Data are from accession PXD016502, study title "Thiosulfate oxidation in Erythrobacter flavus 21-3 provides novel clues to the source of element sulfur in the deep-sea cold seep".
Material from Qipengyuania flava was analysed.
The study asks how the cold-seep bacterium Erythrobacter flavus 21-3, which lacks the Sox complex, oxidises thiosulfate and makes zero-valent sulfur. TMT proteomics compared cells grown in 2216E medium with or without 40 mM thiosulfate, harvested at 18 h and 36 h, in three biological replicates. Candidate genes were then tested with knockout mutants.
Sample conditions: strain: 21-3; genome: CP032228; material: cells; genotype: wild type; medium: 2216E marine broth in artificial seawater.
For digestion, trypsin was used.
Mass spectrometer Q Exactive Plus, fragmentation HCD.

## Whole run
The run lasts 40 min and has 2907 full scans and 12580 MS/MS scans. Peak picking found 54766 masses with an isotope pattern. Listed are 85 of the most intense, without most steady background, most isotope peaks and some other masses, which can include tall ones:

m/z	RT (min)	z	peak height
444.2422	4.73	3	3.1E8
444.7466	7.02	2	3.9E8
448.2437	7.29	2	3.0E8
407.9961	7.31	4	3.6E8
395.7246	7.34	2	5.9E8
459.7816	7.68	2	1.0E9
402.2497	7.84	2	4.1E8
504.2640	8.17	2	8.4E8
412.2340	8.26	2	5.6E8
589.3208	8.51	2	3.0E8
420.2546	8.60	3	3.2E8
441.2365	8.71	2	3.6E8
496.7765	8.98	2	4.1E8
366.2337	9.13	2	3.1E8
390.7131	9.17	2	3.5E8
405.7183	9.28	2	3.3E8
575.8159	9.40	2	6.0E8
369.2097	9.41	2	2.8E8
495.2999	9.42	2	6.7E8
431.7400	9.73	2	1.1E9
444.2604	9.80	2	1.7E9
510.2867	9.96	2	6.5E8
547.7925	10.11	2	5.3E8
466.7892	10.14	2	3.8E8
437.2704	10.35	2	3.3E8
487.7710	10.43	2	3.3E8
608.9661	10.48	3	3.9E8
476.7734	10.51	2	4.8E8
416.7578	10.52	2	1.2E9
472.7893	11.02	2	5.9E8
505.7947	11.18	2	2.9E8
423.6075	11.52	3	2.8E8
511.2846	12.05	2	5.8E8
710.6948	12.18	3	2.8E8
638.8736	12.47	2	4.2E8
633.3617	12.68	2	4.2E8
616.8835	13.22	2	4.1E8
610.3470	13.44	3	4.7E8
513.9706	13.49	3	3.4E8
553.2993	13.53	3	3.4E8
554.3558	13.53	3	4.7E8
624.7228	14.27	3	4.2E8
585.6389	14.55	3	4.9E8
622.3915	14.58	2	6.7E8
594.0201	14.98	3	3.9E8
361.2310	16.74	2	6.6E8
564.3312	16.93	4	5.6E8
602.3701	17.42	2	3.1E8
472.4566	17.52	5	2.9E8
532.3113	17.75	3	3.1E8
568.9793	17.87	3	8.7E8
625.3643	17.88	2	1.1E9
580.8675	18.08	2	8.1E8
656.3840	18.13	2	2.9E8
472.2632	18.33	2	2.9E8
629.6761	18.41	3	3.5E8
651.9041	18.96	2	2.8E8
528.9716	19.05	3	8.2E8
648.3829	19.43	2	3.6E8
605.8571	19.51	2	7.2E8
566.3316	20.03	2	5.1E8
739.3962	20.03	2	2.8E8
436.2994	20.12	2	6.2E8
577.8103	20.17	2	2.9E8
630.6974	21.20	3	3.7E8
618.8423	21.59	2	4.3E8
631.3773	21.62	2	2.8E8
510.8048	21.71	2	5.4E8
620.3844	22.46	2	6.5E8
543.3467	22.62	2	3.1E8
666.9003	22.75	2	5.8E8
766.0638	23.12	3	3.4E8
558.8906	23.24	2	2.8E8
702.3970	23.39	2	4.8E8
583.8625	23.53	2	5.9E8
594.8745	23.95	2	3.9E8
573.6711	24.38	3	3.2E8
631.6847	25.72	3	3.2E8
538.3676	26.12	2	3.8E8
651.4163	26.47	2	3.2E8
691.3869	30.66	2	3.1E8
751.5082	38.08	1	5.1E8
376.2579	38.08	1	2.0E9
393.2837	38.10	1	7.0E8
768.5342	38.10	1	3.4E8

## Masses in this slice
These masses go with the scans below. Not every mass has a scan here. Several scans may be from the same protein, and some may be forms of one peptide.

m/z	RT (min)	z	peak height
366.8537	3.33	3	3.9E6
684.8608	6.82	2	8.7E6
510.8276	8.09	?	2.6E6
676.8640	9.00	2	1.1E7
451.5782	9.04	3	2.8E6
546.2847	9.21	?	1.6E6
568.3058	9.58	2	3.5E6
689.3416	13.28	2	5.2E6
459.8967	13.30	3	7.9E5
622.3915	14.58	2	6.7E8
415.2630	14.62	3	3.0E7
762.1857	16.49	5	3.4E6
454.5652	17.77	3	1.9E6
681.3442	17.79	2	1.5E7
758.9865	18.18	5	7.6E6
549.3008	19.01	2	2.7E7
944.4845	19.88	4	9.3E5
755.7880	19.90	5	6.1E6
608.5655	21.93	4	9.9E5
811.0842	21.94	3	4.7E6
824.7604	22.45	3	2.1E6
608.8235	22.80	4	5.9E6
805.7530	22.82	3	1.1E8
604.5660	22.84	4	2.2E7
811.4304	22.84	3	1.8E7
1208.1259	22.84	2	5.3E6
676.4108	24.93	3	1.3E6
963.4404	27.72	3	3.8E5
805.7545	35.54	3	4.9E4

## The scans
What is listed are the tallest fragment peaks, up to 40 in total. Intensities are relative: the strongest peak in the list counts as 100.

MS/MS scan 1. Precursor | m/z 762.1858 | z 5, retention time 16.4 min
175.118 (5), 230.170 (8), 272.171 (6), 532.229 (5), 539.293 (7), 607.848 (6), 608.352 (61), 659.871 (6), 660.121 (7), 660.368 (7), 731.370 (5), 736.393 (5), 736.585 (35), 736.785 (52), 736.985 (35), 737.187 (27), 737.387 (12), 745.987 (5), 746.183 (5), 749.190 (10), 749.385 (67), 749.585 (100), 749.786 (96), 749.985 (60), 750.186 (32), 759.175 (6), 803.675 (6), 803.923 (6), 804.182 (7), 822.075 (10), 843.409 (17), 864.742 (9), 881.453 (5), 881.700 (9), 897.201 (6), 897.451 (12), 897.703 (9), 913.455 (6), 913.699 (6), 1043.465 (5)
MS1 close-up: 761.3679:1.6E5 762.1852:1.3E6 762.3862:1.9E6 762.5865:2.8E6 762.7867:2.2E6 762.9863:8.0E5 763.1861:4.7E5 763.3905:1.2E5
Fragment annotation: 175.118 = y1 +R, 864.742 = y20^3, 608.352 = b7^2, 539.293 = b10^3 +ERD, 532.229 = y4-CH4SO, 749.385 = precursor-CH4SO^5, 230.170 = intact tag, 749.585 = precursor-CH4SO^5+i, 749.786 = precursor-CH4SO^5+2i, 749.985 = precursor-CH4SO^5+3i
Proposed sequence: (+229.16)-VDK(+229.16)GLEDERDGAQLM(+15.99)K(+229.16)PNPGLEDM(+15.99)C(+57.02)NR
Confidence: 0.60

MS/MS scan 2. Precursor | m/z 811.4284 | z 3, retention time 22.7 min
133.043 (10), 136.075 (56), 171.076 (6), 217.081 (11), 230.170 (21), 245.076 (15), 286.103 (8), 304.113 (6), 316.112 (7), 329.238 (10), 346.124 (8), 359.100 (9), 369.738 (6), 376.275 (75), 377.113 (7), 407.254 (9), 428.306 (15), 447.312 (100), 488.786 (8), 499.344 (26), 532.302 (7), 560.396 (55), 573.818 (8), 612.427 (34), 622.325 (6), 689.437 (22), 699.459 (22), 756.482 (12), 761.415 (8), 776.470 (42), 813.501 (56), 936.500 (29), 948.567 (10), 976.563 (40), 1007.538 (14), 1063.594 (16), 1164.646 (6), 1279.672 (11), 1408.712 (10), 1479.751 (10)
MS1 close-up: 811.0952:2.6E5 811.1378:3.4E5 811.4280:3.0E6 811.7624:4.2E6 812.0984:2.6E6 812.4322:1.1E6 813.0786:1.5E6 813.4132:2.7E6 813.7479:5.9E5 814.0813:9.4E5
Fragment annotation: 376.275 = y1 +K(+229.16), 447.312 = y2 +A, 560.396 = y3 +L, 689.437 = y4 +E, 776.470 = y5 +S, 936.500 = y6 +C(+57.02), 1007.538 = y7 +A, 329.238 = b1 +(+229.16)-V, 428.306 = b2 +V, 499.344 = b3 +A, 612.427 = b4 +L, 699.459 = b5 +S, 756.482 = b6 +G, 813.501 = b7 +G, 976.563 = b8 +Y, 1063.594 = b9 +S, 1164.646 = b10 +T, 948.567 = a8, 217.081 = SE internal, 359.100 = C(+57.02)SE-H2O internal, 377.113 = C(+57.02)SE internal, 133.043 = C(cam) immonium, 136.075 = Y immonium, 230.170 = intact tag
Proposed sequence: (+229.16)-VVALSGGYSTEEAC(+57.02)SELAK(+229.16) at M+3
Confidence: 0.99

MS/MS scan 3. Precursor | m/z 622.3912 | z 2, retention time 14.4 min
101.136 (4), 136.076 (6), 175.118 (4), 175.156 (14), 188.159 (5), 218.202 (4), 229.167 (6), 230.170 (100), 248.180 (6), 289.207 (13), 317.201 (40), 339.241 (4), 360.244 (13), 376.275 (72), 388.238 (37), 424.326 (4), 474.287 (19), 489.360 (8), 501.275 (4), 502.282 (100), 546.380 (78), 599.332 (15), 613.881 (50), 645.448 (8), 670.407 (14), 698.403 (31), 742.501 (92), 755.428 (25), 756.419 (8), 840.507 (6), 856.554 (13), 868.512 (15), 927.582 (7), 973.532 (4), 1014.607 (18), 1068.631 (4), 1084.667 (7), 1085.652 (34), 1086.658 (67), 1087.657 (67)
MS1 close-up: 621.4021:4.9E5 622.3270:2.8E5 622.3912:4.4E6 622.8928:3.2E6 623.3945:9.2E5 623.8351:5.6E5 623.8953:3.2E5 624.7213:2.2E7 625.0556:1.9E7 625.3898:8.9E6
Fragment annotation: 376.275 = y1 +K(+229.16), 489.360 = y2 +I, 546.380 = y3 +G, 645.448 = y4 +V, 742.501 = y5 +P, 927.582 = y7 +AN, 317.201 = b1 +(+229.16)-S, 388.238 = b2 +A, 502.282 = b3 +N, 599.332 = b4 +P, 698.403 = b5 +V, 755.428 = b6 +G, 868.512 = b7 +I, 289.207 = a1, 360.244 = a2, 474.287 = a3, 670.407 = a5, 840.507 = a7, 613.881 = precursor-NH3^2, 230.170 = intact tag
Proposed sequence: (+229.16)-SANPVGIK(+229.16)
Confidence: 0.99

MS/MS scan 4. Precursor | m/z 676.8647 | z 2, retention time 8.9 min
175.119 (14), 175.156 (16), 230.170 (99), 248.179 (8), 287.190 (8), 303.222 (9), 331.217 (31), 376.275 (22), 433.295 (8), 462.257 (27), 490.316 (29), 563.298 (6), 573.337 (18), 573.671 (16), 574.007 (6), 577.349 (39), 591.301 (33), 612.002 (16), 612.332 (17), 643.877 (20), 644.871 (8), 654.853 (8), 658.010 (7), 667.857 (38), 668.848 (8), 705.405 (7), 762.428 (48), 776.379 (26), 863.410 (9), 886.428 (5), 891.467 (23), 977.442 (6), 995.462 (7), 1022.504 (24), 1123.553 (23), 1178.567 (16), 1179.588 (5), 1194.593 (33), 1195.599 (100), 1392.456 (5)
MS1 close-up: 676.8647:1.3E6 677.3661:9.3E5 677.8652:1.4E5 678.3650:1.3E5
Fragment annotation: 376.275 = y1 +K(+229.16), 433.295 = y2 +G, 490.316 = y3 +G, 577.349 = y4 +S, 705.405 = y5 +Q, 762.428 = y6 +G, 891.467 = y7 +E, 1022.504 = y8 +M, 331.217 = b1 +(+229.16)-T, 462.257 = b2 +M, 591.301 = b3 +E, 776.379 = b5 +GQ, 863.410 = b6 +S, 303.222 = a1, 667.857 = precursor-H2O^2, 230.170 = intact tag
Proposed sequence: (+229.16)-TMEGQSGGK(+229.16)
Confidence: 0.99

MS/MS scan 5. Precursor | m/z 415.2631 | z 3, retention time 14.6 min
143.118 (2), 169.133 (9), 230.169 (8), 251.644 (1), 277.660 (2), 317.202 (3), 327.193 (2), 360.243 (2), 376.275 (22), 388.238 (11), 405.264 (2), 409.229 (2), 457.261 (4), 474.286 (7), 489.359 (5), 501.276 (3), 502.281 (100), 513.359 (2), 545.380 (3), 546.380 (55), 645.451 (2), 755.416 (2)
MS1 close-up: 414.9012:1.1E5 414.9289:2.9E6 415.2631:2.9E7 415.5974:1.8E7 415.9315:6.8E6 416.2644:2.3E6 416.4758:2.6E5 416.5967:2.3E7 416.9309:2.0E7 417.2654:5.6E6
Same neutral mass as scan 3, in a different charge state and at about the same time. Recurring here: scan 3's b1, b2, b3, b6, y1, y2, y3 and y4.
Fragment annotation: 376.275 = y1 +K(+229.16), 489.359 = y2 +I, 546.380 = y3 +G, 645.451 = y4 +V, 317.202 = b1 +(+229.16)-S, 388.238 = b2 +A, 502.281 = b3 +N, 755.416 = b6 +PVG, 360.243 = a2, 474.286 = a3, 230.169 = intact tag
Proposed sequence: (+229.16)-SANPVGIK(+229.16)
Confidence: 0.99

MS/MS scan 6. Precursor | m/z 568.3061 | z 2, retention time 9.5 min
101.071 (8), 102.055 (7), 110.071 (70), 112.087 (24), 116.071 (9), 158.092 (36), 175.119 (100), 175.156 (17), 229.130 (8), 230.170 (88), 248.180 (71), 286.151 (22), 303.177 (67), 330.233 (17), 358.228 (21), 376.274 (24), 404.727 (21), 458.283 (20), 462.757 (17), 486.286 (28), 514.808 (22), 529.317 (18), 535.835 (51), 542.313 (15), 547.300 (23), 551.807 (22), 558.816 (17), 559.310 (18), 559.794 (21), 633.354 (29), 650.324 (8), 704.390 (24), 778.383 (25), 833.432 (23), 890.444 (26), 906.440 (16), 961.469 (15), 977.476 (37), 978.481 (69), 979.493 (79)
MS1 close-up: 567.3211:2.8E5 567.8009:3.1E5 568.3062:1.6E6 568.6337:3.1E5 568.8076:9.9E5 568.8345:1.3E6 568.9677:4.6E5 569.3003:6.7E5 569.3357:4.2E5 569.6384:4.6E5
Fragment annotation: 175.119 = y1 +R, 303.177 = y3 +GA, 650.324 = y6 +FAE, 778.383 = y7 +Q, 358.228 = b1 +(+229.16)-Q, 486.286 = b2 +Q, 633.354 = b3 +F, 704.390 = b4 +A, 833.432 = b5 +E, 158.092 = y1-NH3, 229.130 = y2-NH3, 286.151 = y3-NH3, 330.233 = a1, 559.794 = precursor-NH3^2, 101.071 = Q immonium, 102.055 = E immonium, 112.087 = R-NH3 immonium, 230.170 = intact tag
Proposed sequence: (+229.16)-QQFAEGAR
Confidence: 0.99

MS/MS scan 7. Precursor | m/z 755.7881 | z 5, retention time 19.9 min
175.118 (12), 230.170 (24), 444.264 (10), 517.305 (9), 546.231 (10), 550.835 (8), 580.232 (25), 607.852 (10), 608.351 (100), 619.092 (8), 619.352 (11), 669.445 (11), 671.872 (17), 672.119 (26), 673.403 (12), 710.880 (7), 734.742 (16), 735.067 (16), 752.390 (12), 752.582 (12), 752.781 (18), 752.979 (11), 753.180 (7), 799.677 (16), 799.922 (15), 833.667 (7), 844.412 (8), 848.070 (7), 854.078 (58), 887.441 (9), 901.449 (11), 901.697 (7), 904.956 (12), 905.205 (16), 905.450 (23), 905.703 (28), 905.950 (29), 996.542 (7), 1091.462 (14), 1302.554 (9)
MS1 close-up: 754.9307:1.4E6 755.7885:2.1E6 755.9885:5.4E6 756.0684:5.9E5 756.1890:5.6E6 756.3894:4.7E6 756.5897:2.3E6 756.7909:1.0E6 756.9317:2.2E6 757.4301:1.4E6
Fragment annotation: 175.118 = y1 +R, 580.232 = y4 +MC(+57.02)N, 1091.462 = y9, 546.231 = y9^2, 1302.554 = y11 +PN, 854.078 = y20^3, 444.264 = b2 +(+229.16)-VD, 550.835 = b6^2, 608.351 = b7^2 +D, 799.922 = b10-NH3^2, 230.170 = intact tag
Proposed sequence: (+229.16)-VDK(+229.16)GLEDERDGAQLMK(+229.16)PNPGLEDMC(+57.02)NR
Confidence: 0.90

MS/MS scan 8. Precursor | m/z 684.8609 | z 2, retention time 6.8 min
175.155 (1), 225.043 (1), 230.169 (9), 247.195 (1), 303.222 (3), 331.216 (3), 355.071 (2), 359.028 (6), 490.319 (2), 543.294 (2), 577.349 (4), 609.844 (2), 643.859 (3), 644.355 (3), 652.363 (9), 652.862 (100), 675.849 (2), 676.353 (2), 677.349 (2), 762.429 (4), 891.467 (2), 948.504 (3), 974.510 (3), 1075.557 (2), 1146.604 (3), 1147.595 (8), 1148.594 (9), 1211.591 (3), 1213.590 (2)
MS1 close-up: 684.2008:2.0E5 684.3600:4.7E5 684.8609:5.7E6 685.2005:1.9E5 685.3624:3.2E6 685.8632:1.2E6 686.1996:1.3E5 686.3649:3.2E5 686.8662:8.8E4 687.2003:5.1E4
Relative to scan 4, the neutral mass is about 15.99 Da heavier. Recurring here: scan 4's b1, y3, y4, y6 and y7.
Fragment annotation: 490.319 = y3 +GGK(+229.16), 577.349 = y4 +S, 762.429 = y6 +GQ, 891.467 = y7 +E, 331.216 = b1 +(+229.16)-T, 974.510 = y8-CH4SO, 543.294 = b3-CH4SO, 303.222 = a1, 652.862 = precursor-CH4SO^2, 675.849 = precursor-H2O^2, 676.353 = precursor-NH3^2, 230.169 = intact tag
Proposed sequence: (+229.16)-TM(+15.99)EGQSGGK(+229.16)
Confidence: 0.90

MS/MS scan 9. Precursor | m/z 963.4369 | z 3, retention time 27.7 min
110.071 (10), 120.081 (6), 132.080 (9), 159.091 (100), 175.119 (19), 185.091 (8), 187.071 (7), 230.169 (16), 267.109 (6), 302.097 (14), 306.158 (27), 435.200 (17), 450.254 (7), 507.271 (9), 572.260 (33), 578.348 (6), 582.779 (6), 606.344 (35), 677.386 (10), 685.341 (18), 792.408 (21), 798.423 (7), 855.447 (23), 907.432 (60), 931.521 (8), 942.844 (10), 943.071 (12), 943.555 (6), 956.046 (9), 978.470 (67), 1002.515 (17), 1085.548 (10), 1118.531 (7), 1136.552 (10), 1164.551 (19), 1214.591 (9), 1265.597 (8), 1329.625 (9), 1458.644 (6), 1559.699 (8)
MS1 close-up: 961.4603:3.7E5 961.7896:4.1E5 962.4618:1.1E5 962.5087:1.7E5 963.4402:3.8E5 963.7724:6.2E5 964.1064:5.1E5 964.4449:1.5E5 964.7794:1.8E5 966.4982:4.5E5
Fragment annotation: 175.119 = y1 +R, 306.158 = y2 +M, 435.200 = y3 +E, 572.260 = y4 +H, 685.341 = y5 +I, 798.423 = y6 +L, 855.447 = y7 +G, 1002.515 = y8 +F, 450.254 = b2 +(+229.16)-GY, 507.271 = b3 +G, 606.344 = b4 +V, 677.386 = b5 +A, 792.408 = b6 +D, 907.432 = b7 +D, 978.470 = b8 +A, 1164.551 = b9 +W, 1265.597 = b10 +T, 1085.548 = y9-CH4SO, 1214.591 = y10-CH4SO, 1329.625 = y11-CH4SO, 578.348 = a4, 1136.552 = a9, 187.071 = AD internal, 267.109 = HE internal, 302.097 = ADD internal, 110.071 = H immonium, 120.081 = F immonium, 159.091 = W immonium, 230.169 = intact tag
Proposed sequence: (+229.16)-GYGVADDAWTTEDEM(+15.99)FGLIHEMR
Confidence: 0.99

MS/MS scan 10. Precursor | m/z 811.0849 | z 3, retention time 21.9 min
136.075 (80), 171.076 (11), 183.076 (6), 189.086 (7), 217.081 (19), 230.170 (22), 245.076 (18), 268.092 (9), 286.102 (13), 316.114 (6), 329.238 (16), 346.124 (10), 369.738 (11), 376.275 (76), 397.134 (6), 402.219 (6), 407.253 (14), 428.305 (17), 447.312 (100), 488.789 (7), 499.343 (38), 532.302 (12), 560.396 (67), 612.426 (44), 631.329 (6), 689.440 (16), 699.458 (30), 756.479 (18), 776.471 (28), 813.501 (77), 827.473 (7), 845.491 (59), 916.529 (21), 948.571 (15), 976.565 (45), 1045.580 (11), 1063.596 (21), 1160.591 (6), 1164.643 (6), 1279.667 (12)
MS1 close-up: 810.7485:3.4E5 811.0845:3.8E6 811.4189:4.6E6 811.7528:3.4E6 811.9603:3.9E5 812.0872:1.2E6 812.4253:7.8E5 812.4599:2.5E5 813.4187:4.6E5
Fragment annotation: 376.275 = y1 +K(+229.16), 447.312 = y2 +A, 560.396 = y3 +L, 689.440 = y4 +E, 776.471 = y5 +S, 329.238 = b1 +(+229.16)-V, 428.305 = b2 +V, 499.343 = b3 +A, 612.426 = b4 +L, 699.458 = b5 +S, 756.479 = b6 +G, 813.501 = b7 +G, 976.565 = b8 +Y, 1063.596 = b9 +S, 1164.643 = b10 +T, 1045.580 = b9-H2O, 948.571 = a8, 171.076 = ST-H2O internal, 189.086 = ST internal, 217.081 = SE internal, 136.075 = Y immonium, 230.170 = intact tag
Proposed sequence: (+229.16)-VVALSGGYSTEEAC(+57.02)SELAK(+229.16) at M+2
Confidence: 0.90

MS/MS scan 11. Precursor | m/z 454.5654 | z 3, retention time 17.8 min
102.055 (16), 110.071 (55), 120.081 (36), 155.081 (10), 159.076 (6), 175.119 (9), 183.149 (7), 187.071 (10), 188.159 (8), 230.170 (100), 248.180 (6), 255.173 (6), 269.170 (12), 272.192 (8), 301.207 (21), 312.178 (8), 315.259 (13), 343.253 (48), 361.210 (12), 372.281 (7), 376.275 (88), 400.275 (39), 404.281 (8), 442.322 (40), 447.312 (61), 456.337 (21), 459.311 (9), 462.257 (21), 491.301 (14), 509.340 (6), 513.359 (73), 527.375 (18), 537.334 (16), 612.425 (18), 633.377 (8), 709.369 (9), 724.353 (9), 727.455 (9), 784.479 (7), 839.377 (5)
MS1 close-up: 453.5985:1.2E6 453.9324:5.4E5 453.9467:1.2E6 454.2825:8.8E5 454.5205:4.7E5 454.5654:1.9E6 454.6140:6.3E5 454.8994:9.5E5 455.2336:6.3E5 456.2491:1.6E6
Fragment annotation: 376.275 = y1 +K(+229.16), 361.210 = b1 +(+229.16)-M, 462.257 = b2 +T, 724.353 = b4 +FD, 839.377 = b5 +D, 459.311 = y2-CH4SO, 120.081 = F immonium, 230.170 = intact tag
Proposed sequence: (+229.16)-MTFDDM(+15.99)K(+229.16)
Confidence: 0.99
Likely co-fragmented peptide: (+229.16)-LVAVDGEAK(+229.16)/3 at m/z 453.95, with 442.322 = b2, 447.312 = y2, 513.359 = b3, 612.425 = b4, 633.377 = y4, 727.455 = b5, 784.479 = b6

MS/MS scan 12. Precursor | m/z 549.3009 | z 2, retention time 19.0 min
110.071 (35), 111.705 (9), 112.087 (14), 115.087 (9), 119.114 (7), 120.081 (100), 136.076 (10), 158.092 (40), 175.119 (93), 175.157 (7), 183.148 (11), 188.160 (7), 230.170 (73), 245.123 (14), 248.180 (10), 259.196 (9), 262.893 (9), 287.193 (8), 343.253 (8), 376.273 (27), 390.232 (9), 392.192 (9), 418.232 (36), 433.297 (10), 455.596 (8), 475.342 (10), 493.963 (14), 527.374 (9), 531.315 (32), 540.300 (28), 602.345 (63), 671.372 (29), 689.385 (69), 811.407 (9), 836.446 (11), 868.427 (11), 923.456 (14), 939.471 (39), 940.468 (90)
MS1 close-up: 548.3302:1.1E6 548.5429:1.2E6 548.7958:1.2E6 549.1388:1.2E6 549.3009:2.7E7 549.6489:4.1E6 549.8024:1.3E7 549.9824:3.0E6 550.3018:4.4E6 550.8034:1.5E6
Fragment annotation: 175.119 = y1 +R, 811.407 = y7, 287.193 = b1 +(+229.16)-G, 418.232 = b2 +M, 531.315 = b3 +I, 602.345 = b4 +A, 689.385 = b5 +S, 836.446 = b6 +F, 158.092 = y1-NH3, 245.123 = y2-NH3, 392.192 = y3-NH3, 671.372 = b5-H2O, 259.196 = a1, 390.232 = a2, 540.300 = precursor-H2O^2, 112.087 = R-NH3 immonium, 120.081 = F immonium, 230.170 = intact tag
Proposed sequence: (+229.16)-GMIASFSR
Confidence: 0.99

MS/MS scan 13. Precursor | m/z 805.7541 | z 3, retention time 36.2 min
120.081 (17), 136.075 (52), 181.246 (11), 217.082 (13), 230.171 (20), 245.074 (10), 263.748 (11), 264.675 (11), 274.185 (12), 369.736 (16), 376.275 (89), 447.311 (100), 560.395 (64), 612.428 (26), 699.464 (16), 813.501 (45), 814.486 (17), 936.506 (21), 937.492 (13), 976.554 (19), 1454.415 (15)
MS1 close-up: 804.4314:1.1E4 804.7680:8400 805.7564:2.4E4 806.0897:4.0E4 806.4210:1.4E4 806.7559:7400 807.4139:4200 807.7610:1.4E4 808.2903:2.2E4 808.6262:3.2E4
Fragment annotation: 376.275 = y1 +K(+229.16), 447.311 = y2 +A, 560.395 = y3 +L, 936.506 = y6 +C(+57.02)SE, 612.428 = b4, 699.464 = b5 +S, 813.501 = b7 +GG, 976.554 = b8 +Y, 217.082 = TD internal, 245.074 = DE internal, 136.075 = Y immonium, 230.171 = intact tag
Proposed sequence: (+229.16)-VVALSGGYSTDEAC(+57.02)SELAK(+229.16)
Confidence: 0.90

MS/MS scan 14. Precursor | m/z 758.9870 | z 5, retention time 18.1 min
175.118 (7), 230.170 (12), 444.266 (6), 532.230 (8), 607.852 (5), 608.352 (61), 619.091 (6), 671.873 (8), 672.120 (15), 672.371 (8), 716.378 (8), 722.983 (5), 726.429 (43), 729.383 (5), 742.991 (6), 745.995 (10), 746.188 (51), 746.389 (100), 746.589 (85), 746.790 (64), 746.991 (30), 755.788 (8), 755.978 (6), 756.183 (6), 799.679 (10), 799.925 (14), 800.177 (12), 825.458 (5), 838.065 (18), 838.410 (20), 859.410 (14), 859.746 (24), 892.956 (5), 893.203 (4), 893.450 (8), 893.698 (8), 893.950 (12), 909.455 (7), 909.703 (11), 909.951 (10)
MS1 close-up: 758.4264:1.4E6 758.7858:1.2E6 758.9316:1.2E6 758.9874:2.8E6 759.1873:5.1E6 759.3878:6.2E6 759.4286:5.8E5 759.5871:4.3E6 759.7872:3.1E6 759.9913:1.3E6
Compared with scan 7, this peptide measures about 15.99 Da heavier. Recurring here: scan 7's b2, b7^2 and y1. Moved by the same mass, divided by the ion's charge: scan 7's y20^3 to 859.410.
Fragment annotation: 175.118 = y1 +R, 838.410 = y12^2, 859.410 = y20^3, 444.266 = b2 +(+229.16)-VD, 608.352 = b7^2, 532.230 = y4-CH4SO, 799.925 = b10-NH3^2, 746.188 = precursor-CH4SO^5, 230.170 = intact tag, 746.389 = precursor-CH4SO^5+i, 746.589 = precursor-CH4SO^5+2i, 746.790 = precursor-CH4SO^5+3i, 859.746 = y20^3+i
Proposed sequence: (+229.16)-VDK(+229.16)GLEDERDGAQLMK(+229.16)PNPGLEDM(+15.99)C(+57.02)NR
Confidence: 0.50
Alternatives: (+229.16)-VDK(+229.16)GLEDERDGAQLM(+15.99)K(+229.16)PNPGLEDMC(+57.02)NR [0.10]
The fragments leave the site open.

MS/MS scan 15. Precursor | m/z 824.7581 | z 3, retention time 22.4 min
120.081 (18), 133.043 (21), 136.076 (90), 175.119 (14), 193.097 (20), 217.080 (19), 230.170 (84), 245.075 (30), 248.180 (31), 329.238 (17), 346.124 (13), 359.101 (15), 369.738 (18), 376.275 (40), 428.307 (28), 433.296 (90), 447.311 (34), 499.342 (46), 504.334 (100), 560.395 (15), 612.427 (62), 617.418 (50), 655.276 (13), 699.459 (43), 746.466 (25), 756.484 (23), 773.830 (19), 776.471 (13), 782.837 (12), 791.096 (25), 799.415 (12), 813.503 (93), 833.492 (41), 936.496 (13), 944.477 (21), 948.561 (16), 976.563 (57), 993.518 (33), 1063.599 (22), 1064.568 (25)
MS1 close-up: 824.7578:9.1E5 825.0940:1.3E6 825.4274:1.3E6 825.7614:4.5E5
Relative to scan 13, the neutral mass is about 57.01 Da heavier. The peaks in common include scan 13's b4, b5, b7, b8, y1, y2 and y3. Moved by the same mass: that scan's y6 to 993.518.
Fragment annotation: 376.275 = y1 +K(+229.16), 447.311 = y2 +A, 560.395 = y3 +L, 746.466 = y4 +E(+57.02), 833.492 = y5 +S, 993.518 = y6 +C(+57.02), 1064.568 = y7 +A, 329.238 = b1 +(+229.16)-V, 428.307 = b2 +V, 499.342 = b3 +A, 612.427 = b4 +L, 699.459 = b5 +S, 756.484 = b6 +G, 813.503 = b7 +G, 976.563 = b8 +Y, 1063.599 = b9 +S, 217.080 = TD internal, 245.075 = DE internal, 346.124 = TDE internal, 133.043 = C(cam) immonium, 136.076 = Y immonium, 230.170 = intact tag
Proposed sequence: (+229.16)-VVALSGGYSTDEAC(+57.02)SE(+57.02)LAK(+229.16)
Confidence: 0.60

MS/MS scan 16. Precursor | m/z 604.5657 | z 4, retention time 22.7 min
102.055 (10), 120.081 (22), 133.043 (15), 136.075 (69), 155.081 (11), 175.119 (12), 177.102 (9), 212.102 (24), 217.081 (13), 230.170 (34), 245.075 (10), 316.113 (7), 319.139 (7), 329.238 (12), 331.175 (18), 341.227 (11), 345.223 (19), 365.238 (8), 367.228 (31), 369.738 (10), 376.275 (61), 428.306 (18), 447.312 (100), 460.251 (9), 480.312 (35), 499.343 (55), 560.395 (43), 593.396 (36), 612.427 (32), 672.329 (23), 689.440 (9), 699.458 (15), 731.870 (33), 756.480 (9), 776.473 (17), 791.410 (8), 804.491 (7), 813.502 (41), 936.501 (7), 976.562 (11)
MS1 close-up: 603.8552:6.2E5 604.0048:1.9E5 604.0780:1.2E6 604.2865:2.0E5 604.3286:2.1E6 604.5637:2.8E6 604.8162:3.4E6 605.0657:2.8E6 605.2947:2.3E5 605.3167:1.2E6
The same neutral mass as scan 13, at another charge, but 13 min earlier. Shared peaks include that scan's b4, b5, b7, b8, y1, y2, y3 and y6.
Fragment annotation: 376.275 = y1 +K(+229.16), 447.312 = y2 +A, 560.395 = y3 +L, 689.440 = y4 +E, 345.223 = y4^2, 776.473 = y5 +S, 936.501 = y6 +C(+57.02), 329.238 = b1 +(+229.16)-V, 428.306 = b2 +V, 499.343 = b3 +A, 612.427 = b4 +L, 699.458 = b5 +S, 756.480 = b6 +G, 813.502 = b7 +G, 976.562 = b8 +Y, 217.081 = TD internal, 245.075 = DE internal, 316.113 = DEA internal, 102.055 = E immonium, 133.043 = C(cam) immonium, 136.075 = Y immonium, 230.170 = intact tag
Proposed sequence: (+229.16)-VVALSGGYSTDEAC(+57.02)SELAK(+229.16)
Confidence: 0.99

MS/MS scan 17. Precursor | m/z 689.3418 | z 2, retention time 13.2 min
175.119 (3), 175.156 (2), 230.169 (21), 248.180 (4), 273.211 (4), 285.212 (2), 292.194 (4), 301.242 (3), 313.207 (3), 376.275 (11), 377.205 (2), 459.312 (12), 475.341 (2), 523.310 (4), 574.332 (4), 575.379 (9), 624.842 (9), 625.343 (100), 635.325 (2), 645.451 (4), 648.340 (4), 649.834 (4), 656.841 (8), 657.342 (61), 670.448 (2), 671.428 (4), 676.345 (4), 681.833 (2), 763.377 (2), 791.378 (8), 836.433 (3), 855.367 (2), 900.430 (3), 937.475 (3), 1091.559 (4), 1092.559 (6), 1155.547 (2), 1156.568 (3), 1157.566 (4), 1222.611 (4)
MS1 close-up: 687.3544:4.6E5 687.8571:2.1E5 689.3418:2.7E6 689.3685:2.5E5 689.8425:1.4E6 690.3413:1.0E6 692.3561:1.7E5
Compared with scan 11, the neutral mass is about 15.99 Da heavier. The peaks in common include scan 11's y1. Moved by the same mass: scan 11's b1 to 377.205, b5 to 855.367.
Fragment annotation: 376.275 = y1 +K(+229.16), 523.310 = y2 +M(+15.99), 900.430 = y5 +FDD, 377.205 = b1 +(+229.16)-M(+15.99), 855.367 = b5, 459.312 = y2-CH4SO, 836.433 = y5-CH4SO, 937.475 = y6-CH4SO, 676.345 = b4-CH4SO, 791.378 = b5-CH4SO, 657.342 = precursor-CH4SO^2, 230.169 = intact tag
Proposed sequence: (+229.16)-M(+15.99)TFDDM(+15.99)K(+229.16)
Confidence: 0.90

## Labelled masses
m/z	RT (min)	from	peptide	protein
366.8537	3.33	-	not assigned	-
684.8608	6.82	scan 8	(+229.16)-TM(+15.99)EGQSGGK(+229.16)	fructose-bisphosphate aldolase (A0A3T1CIB2)
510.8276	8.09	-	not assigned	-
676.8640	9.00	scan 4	(+229.16)-TMEGQSGGK(+229.16)	fructose-bisphosphate aldolase (A0A3T1CIB2)
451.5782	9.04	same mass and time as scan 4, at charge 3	(+229.16)-TMEGQSGGK(+229.16)	fructose-bisphosphate aldolase (A0A3T1CIB2)
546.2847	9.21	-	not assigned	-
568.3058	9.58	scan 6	(+229.16)-QQFAEGAR	fructose-bisphosphate aldolase (A0A3T1CIB2)
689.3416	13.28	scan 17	(+229.16)-M(+15.99)TFDDM(+15.99)K(+229.16)	fructose-bisphosphate aldolase (A0A3T1CIB2)
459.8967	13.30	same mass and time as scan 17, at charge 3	(+229.16)-M(+15.99)TFDDM(+15.99)K(+229.16)	fructose-bisphosphate aldolase (A0A3T1CIB2)
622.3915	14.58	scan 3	(+229.16)-SANPVGIK(+229.16)	fructose-bisphosphate aldolase (A0A3T1CIB2)
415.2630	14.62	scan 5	(+229.16)-SANPVGIK(+229.16)	fructose-bisphosphate aldolase (A0A3T1CIB2)
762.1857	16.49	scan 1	(+229.16)-VDK(+229.16)GLEDERDGAQLM(+15.99)K(+229.16)PNPGLEDM(+15.99)C(+57.02)NR (uncertain)	fructose-bisphosphate aldolase (A0A3T1CIB2), if the peptide is right
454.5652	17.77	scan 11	(+229.16)-MTFDDM(+15.99)K(+229.16)	fructose-bisphosphate aldolase (A0A3T1CIB2)
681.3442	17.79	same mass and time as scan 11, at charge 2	(+229.16)-MTFDDM(+15.99)K(+229.16)	fructose-bisphosphate aldolase (A0A3T1CIB2)
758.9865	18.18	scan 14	(+229.16)-VDK(+229.16)GLEDERDGAQLMK(+229.16)PNPGLEDM(+15.99)C(+57.02)NR (uncertain)	fructose-bisphosphate aldolase (A0A3T1CIB2), if the peptide is right
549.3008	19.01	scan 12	(+229.16)-GMIASFSR	fructose-bisphosphate aldolase (A0A3T1CIB2)
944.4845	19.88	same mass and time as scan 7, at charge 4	(+229.16)-VDK(+229.16)GLEDERDGAQLMK(+229.16)PNPGLEDMC(+57.02)NR	fructose-bisphosphate aldolase (A0A3T1CIB2)
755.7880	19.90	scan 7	(+229.16)-VDK(+229.16)GLEDERDGAQLMK(+229.16)PNPGLEDMC(+57.02)NR	fructose-bisphosphate aldolase (A0A3T1CIB2)
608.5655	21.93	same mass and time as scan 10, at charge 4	(+229.16)-VVALSGGYSTEEAC(+57.02)SELAK(+229.16) at M+2	fructose-bisphosphate aldolase (A0A3T1CIB2)
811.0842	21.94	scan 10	(+229.16)-VVALSGGYSTEEAC(+57.02)SELAK(+229.16) at M+2	fructose-bisphosphate aldolase (A0A3T1CIB2)
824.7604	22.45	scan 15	(+229.16)-VVALSGGYSTDEAC(+57.02)SE(+57.02)LAK(+229.16) (uncertain)	a variant or close relative of fructose-bisphosphate aldolase (A0A3T1CIB2), if the peptide is right
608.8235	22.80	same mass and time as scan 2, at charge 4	(+229.16)-VVALSGGYSTEEAC(+57.02)SELAK(+229.16) at M+3	fructose-bisphosphate aldolase (A0A3T1CIB2)
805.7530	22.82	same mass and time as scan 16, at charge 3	(+229.16)-VVALSGGYSTDEAC(+57.02)SELAK(+229.16)	a variant or close relative of fructose-bisphosphate aldolase (A0A3T1CIB2)
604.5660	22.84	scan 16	(+229.16)-VVALSGGYSTDEAC(+57.02)SELAK(+229.16)	a variant or close relative of fructose-bisphosphate aldolase (A0A3T1CIB2)
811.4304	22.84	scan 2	(+229.16)-VVALSGGYSTEEAC(+57.02)SELAK(+229.16) at M+3	fructose-bisphosphate aldolase (A0A3T1CIB2)
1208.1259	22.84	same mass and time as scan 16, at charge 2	(+229.16)-VVALSGGYSTDEAC(+57.02)SELAK(+229.16)	a variant or close relative of fructose-bisphosphate aldolase (A0A3T1CIB2)
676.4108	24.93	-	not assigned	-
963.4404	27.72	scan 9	(+229.16)-GYGVADDAWTTEDEM(+15.99)FGLIHEMR	fructose-bisphosphate aldolase (A0A3T1CIB2)
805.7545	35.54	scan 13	(+229.16)-VVALSGGYSTDEAC(+57.02)SELAK(+229.16)	a variant or close relative of fructose-bisphosphate aldolase (A0A3T1CIB2)

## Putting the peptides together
- Scans 2, 3, 4, 5, 6, 7, 8, 9, 10, 11, 12, 13, 16 and 17: 9 peptides of fructose-bisphosphate aldolase (EKJ_15590, A0A3T1CIB2, Qipengyuania flava) or of its close relatives. Scans 1, 14 and 15 may belong here too.